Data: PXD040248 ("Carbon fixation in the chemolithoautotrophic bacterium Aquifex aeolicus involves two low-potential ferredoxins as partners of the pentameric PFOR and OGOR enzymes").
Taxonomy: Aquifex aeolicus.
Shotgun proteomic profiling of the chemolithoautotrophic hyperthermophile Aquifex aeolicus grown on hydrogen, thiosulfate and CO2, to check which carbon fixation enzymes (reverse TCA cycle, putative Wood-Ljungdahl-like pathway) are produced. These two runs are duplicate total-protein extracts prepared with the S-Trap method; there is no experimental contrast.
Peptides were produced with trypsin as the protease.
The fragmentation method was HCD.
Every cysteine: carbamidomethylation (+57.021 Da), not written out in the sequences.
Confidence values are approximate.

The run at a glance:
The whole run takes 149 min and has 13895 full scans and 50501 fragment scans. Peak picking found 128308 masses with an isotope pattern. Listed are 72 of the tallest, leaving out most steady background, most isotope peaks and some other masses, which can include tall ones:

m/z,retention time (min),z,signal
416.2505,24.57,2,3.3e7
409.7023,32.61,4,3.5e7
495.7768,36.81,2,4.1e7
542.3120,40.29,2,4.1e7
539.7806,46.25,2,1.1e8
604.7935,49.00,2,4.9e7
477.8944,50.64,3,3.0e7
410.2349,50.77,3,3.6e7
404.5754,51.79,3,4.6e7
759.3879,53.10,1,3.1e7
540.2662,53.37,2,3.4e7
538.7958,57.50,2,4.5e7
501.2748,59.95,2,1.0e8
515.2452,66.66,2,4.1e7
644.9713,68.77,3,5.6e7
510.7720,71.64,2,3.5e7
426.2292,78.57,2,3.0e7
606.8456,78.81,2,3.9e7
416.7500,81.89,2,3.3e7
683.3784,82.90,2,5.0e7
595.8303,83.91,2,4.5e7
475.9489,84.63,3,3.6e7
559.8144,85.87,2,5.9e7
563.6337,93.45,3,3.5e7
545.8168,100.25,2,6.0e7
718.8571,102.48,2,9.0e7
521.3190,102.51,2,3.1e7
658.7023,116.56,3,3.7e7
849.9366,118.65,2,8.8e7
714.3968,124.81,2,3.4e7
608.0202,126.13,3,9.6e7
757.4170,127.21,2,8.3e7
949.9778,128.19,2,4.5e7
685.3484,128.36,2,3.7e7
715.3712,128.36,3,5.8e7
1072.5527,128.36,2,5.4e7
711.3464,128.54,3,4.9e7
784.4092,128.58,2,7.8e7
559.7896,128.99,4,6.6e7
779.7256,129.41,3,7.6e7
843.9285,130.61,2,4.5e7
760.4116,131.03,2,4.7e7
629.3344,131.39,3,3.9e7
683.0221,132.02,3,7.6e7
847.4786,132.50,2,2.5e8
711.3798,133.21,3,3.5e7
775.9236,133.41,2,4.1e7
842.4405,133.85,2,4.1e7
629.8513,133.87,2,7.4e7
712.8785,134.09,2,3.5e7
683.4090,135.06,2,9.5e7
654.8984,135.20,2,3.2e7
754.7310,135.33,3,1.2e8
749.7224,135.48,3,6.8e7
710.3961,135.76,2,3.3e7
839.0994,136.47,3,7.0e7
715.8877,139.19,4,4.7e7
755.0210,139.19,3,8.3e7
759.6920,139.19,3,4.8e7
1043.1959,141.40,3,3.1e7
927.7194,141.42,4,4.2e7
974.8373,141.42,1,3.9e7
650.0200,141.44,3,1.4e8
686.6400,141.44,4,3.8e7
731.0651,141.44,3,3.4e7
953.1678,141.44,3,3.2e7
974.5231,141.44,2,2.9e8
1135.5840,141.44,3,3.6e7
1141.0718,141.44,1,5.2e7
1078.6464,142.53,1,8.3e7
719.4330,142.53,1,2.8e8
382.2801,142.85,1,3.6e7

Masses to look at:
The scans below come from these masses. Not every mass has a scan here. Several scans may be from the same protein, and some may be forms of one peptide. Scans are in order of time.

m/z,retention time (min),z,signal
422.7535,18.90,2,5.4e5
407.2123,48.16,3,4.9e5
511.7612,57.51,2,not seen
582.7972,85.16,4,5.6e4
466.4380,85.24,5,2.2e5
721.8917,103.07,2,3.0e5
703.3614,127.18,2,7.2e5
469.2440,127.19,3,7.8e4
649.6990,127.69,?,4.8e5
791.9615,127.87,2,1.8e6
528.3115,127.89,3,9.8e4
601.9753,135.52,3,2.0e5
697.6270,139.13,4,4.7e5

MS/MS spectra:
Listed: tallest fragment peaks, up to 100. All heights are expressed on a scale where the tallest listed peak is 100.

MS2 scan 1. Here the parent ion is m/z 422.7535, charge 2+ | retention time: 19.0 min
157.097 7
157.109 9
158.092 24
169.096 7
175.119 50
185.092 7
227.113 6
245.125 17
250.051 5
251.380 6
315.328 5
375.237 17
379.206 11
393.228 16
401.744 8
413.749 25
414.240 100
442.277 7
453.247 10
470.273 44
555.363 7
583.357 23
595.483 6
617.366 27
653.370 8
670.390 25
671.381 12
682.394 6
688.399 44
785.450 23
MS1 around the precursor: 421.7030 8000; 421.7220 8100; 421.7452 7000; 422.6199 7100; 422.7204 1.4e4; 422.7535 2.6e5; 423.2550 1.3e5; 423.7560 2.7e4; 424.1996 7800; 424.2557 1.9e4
Assignments: 175.12 is y1+ +R, 375.24 is y3+ +IS, 617.37 is y5+ +LE, 688.40 is y6+ +A, 470.27 is b4+, 583.36 is b5+ +I, 670.39 is b6+ +S, 157.11 is y1-H2O+, 158.09 is y1-NH3+, 245.13 is y2-NH3+, 453.25 is b4-NH3+, 653.37 is b6-NH3+, 442.28 is a4+, 555.36 is a5+, 413.75 is p-H2O++, 414.24 is p-NH3++
Top hit: RALEISR (very high)
Source protein: UspA domain-containing protein (aq_1024, O67136)

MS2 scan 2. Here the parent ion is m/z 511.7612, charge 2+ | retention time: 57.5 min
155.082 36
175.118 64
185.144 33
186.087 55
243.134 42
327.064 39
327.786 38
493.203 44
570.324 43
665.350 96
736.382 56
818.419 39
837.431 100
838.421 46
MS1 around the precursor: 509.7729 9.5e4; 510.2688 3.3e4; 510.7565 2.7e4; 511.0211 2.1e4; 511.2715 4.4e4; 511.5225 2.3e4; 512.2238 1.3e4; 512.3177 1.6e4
Assignments: 665.35 is y5+, 736.38 is y6+ +A, 837.43 is y7+ +T, 186.09 is b2+ +AN, 243.13 is LE internal
Top hit: ANTALEEFK (high)
Source protein: UPF0128 protein aq_756 (aq_756, O66958)

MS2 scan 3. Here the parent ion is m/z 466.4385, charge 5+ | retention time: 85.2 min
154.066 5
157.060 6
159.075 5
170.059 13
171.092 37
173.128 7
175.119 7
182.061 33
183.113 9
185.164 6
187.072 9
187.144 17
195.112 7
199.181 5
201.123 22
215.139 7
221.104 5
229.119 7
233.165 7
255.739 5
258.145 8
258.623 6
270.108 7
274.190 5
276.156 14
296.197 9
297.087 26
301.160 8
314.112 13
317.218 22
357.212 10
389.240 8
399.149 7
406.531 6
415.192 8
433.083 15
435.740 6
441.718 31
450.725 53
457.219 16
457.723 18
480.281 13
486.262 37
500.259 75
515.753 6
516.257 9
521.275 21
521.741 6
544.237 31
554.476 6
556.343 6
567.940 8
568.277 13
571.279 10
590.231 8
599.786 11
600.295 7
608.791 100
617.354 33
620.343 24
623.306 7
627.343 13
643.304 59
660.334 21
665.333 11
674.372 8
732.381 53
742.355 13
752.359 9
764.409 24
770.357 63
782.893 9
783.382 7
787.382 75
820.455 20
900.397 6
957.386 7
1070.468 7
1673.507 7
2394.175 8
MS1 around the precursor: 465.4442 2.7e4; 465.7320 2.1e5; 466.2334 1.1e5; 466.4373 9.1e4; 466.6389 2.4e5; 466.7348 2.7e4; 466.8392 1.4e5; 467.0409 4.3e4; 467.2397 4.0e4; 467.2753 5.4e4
Assignments: 317.22 is y3+ +GIK, 480.28 is y4+ +Y, 627.34 is y5+ +F, 764.41 is y6+ +H, 301.16 is y7+++ +H, 608.79 is y10++ +GEE, 665.33 is y11++ +L, 415.19 is b3+ +REE, 544.24 is b4+ +E, 643.30 is b5+ +V, 450.73 is b7++ +KE, 500.26 is b8++ +V, 567.94 is b14+++, 571.28 is y9-H2O++, 599.79 is y10-H2O++, 441.72 is b7-H2O++, 357.21 is EVK internal, 568.28 is b14+++ isotope
Top hit: REEEVKEVLGEEHHFYGIK (very high)
Source protein: UspA domain-containing protein (aq_1024, O67136)

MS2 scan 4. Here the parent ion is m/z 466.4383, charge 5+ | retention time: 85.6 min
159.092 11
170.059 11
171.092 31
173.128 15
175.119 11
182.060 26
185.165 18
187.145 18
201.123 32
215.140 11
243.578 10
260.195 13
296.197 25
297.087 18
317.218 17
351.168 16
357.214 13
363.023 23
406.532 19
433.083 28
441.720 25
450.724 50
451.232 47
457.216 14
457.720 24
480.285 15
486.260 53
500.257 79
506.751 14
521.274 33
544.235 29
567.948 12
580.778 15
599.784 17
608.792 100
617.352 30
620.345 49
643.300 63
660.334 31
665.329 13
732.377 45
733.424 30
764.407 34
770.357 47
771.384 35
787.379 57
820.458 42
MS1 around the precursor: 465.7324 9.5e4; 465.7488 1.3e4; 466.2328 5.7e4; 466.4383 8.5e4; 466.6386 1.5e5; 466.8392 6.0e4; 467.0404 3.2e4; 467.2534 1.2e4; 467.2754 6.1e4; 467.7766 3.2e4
The same precursor as scan 3 and at about the same time. The peaks in common include scan 3's b7++, b8++, b14+++, y3+, y4+, y6+, y10++ and y11++.
Assignments: 260.20 is y2+ +IK, 317.22 is y3+ +G, 480.29 is y4+ +Y, 764.41 is y6+ +HF, 451.23 is y7++ +H, 608.79 is y10++ +GEE, 665.33 is y11++ +L, 544.24 is b4+, 643.30 is b5+ +V, 450.72 is b7++ +KE, 500.26 is b8++ +V, 567.95 is b14+++, 506.75 is y8-H2O++, 599.78 is y10-H2O++, 441.72 is b7-H2O++, 357.21 is EVK internal
Top hit: REEEVKEVLGEEHHFYGIK (very high)
Source protein: UspA domain-containing protein (aq_1024, O67136)

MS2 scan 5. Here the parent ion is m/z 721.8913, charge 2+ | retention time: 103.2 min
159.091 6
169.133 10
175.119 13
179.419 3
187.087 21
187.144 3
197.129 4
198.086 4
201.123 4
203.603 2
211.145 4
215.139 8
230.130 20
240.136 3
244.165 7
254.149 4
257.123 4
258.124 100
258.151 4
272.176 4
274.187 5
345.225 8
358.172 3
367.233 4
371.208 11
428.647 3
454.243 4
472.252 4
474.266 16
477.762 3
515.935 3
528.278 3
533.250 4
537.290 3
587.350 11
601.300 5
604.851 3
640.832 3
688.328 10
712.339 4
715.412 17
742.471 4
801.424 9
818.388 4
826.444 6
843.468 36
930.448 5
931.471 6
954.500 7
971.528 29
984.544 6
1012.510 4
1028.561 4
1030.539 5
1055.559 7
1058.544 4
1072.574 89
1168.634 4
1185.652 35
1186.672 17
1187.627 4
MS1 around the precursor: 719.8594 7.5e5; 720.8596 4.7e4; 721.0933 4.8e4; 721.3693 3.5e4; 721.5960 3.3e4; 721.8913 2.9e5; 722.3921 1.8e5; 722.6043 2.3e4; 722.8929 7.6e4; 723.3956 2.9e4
Assignments: 175.12 is y1+ +R, 274.19 is y2+ +V, 345.23 is y3+ +A, 474.27 is y4+ +E, 587.35 is y5+ +I, 715.41 is y6+ +Q, 843.47 is y7+ +Q, 971.53 is y8+ +Q, 1072.57 is y9+ +T, 1185.65 is y10+ +I, 258.12 is b2+ +AW, 371.21 is b3+ +I, 472.25 is b4+ +T, 826.44 is y7-NH3+, 954.50 is y8-NH3+, 528.28 is y9-NH3++, 1168.63 is y10-NH3+, 454.24 is b4-H2O+, 230.13 is a2+, 187.14 is IT-CO internal, 197.13 is IT-H2O internal, 215.14 is IT internal, 257.12 is QQ internal, 358.17 is TQQ internal, 159.09 is imm(W)
Top hit: AWITQQQIEAVR (very high)
Source protein: Large ribosomal subunit protein uL16 (rplP, O66438)

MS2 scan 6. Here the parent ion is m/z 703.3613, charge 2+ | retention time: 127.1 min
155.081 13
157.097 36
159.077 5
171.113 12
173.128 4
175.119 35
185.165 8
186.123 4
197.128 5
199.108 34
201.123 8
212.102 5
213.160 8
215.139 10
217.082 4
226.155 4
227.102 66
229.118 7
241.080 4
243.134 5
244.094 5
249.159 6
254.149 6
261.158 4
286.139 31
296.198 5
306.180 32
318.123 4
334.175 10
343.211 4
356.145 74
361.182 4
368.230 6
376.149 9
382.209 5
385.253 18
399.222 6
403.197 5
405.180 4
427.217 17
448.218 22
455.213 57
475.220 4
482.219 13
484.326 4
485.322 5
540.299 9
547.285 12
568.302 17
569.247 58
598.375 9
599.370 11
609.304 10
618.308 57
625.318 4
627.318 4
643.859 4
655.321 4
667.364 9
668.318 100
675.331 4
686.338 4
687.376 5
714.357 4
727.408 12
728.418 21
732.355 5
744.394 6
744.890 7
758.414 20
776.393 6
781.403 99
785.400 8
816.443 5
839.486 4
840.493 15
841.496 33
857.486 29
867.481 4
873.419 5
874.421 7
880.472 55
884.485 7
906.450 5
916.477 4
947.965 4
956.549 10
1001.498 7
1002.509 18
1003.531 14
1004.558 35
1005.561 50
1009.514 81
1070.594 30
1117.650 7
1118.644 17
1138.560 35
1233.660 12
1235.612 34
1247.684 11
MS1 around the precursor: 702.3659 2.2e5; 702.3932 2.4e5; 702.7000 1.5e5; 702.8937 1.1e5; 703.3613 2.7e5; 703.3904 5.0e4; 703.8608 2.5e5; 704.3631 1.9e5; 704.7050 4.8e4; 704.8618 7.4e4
Assignments: 175.12 is y1+ +R, 482.22 is y3+ +FC, 569.25 is y4+ +S, 668.32 is y5+ +V, 781.40 is y6+ +I, 880.47 is y7+ +V, 1009.51 is y8+ +E, 1138.56 is y9+ +E, 1235.61 is y10+ +P, 618.31 is y10++, 171.11 is b2+ +GI, 625.32 is b6+, 318.12 is y2-NH3+, 609.30 is y10-H2O++, 334.18 is VSF internal, 356.15 is PEE internal, 455.21 is PEEV internal, 568.30 is PEEVI internal, 667.36 is PEEVIV internal
Top hit: GIPEEVIVSFCR (very high)
Source protein: UspA domain-containing protein (aq_1024, O67136)

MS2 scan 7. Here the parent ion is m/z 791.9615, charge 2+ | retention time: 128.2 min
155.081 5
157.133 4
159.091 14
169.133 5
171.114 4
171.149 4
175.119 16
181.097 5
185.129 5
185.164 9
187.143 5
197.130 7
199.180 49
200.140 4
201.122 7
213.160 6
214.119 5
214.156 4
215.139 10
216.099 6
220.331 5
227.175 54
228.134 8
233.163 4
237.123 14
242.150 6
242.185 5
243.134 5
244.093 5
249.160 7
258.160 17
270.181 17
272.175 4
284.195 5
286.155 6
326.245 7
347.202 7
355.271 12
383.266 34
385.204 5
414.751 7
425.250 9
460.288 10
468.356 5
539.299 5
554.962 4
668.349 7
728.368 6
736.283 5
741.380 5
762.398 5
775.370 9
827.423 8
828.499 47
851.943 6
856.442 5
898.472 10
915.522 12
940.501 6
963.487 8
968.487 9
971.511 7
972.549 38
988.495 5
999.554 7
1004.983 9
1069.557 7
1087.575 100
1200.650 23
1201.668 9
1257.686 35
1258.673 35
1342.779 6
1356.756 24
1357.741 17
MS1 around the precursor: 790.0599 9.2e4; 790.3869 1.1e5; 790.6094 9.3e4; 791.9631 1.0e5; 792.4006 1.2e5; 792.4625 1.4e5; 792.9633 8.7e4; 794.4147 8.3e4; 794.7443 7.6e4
Assignments: 175.12 is y1+ +R, 347.20 is y3+ +AT, 460.29 is y4+ +I, 828.50 is y8+, 414.75 is y8++, 915.52 is y9+ +S, 972.55 is y10+ +G, 1087.58 is y11+ +D, 1200.65 is y12+ +I, 1257.69 is y13+ +G, 1356.76 is y14+ +V, 227.18 is b2+ +II, 326.25 is b3+ +V, 383.27 is b4+ +G, 258.16 is y2-H2O+, 1069.56 is y11-H2O+, 199.18 is a2+, 355.27 is a4+, 157.13 is IA-CO internal, 171.11 is GI internal, 185.13 is IA internal, 185.16 is IV-CO internal, 201.12 is SL internal, 213.16 is IV internal, 270.18 is IVG internal
Top hit: IIVGIDGSPASLIATR (very high)
Source protein: UspA domain-containing protein (aq_1024, O67136)

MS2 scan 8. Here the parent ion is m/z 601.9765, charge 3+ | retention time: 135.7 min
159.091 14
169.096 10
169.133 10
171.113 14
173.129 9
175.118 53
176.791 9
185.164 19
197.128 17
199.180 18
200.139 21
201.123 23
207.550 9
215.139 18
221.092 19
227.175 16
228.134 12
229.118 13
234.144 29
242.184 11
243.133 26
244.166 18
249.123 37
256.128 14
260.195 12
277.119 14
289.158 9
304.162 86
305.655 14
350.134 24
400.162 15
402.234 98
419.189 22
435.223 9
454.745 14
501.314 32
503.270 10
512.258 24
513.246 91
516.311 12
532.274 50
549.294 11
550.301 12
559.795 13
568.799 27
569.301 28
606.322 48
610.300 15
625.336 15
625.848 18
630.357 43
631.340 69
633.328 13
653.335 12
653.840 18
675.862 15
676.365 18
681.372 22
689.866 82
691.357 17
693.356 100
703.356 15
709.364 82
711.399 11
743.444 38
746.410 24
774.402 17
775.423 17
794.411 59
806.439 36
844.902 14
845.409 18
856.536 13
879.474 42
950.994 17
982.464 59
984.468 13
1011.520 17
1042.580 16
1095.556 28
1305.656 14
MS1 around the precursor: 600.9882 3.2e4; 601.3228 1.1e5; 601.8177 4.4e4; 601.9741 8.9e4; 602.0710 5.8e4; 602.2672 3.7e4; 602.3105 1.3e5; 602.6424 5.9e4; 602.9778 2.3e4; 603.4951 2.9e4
Assignments: 175.12 is y1+ +R, 304.16 is y2+ +E, 419.19 is y3+ +D, 532.27 is y4+ +I, 631.34 is y5+ +V, 794.41 is y6+ +Y, 982.46 is y8+ +GM, 1095.56 is y9+ +I, 400.16 is b3+ +HFD, 513.25 is b4+ +I, 610.30 is b5+ +P, 305.66 is b5++, 709.36 is b6+ +V, 879.47 is b8+ +IG, 691.36 is b6-H2O+, 681.37 is a6+
Top hit: HFDIPVIGMYVIDER (very high)
Source protein: UspA domain-containing protein (aq_1024, O67136)

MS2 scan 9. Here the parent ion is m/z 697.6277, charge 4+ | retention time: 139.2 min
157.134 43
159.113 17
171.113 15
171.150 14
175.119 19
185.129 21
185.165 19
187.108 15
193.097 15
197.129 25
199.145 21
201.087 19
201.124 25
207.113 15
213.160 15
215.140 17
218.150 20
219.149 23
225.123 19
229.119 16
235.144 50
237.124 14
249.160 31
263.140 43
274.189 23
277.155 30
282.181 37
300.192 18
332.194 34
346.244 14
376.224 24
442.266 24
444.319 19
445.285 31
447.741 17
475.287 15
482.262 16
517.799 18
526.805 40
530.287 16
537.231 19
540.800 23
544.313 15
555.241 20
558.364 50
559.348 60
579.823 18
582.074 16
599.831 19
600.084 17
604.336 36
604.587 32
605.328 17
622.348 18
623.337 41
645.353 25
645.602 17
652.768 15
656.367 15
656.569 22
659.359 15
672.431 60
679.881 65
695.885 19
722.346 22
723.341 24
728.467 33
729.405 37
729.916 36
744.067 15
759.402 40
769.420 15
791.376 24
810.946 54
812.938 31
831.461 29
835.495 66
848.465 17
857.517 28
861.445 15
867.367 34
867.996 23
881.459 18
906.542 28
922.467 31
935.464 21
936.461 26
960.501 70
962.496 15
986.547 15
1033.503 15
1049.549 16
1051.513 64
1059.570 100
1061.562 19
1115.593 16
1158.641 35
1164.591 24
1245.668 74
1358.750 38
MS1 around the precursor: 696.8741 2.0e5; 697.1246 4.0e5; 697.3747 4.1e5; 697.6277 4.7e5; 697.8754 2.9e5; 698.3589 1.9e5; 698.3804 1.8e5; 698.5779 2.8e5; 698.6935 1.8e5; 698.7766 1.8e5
Assignments: 346.24 is y3+ +AKK, 475.29 is y4+ +E, 604.34 is y5+ +E, 831.46 is y7+ +NL, 960.50 is y8+ +E, 1059.57 is y9+ +V, 530.29 is y9++, 1158.64 is y10+ +V, 579.82 is y10++, 1245.67 is y11+ +S, 623.34 is y11++, 1358.75 is y12+ +L, 679.88 is y12++, 810.95 is y14++ +YV, 185.13 is b2+ +AL, 442.27 is b4+ +KE, 759.40 is b7+ +PYG, 922.47 is b8+ +Y, 1051.51 is b9+ +E, 1164.59 is b10+ +I, 1033.50 is b9-H2O+, 157.13 is a2+, 282.18 is VLS-H2O internal, 300.19 is VLS internal, 376.22 is IYV internal
Top hit: ALKEPYGYEIYVLSVVENLEEAKK picked at isotope +3 (very high)
Source protein: UspA domain-containing protein (aq_1024, O67136)

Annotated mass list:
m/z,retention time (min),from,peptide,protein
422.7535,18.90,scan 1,RALEISR,UspA domain-containing protein (O67136)
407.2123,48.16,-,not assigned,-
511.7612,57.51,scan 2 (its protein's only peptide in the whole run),ANTALEEFK,aq_756 (rests on one peptide)
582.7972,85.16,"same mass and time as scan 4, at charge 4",REEEVKEVLGEEHHFYGIK,UspA domain-containing protein (O67136)
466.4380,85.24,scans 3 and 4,REEEVKEVLGEEHHFYGIK,UspA domain-containing protein (O67136)
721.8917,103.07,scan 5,AWITQQQIEAVR,rplP
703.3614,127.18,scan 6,GIPEEVIVSFCR,UspA domain-containing protein (O67136)
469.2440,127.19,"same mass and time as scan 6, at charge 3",GIPEEVIVSFCR,UspA domain-containing protein (O67136)
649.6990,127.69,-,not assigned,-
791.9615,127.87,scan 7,IIVGIDGSPASLIATR,UspA domain-containing protein (O67136)
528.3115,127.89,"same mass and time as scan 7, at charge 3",IIVGIDGSPASLIATR,UspA domain-containing protein (O67136)
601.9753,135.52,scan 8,HFDIPVIGMYVIDER,UspA domain-containing protein (O67136)
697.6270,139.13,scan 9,ALKEPYGYEIYVLSVVENLEEAKK picked at isotope +3,UspA domain-containing protein (O67136)

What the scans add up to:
- Scans 1, 3, 4, 6, 7, 8 and 9: 6 peptides of UspA domain-containing protein (aq_1024, O67136). These scans cover residues 6-21, 29-43 and 173-234 of its 281 residues.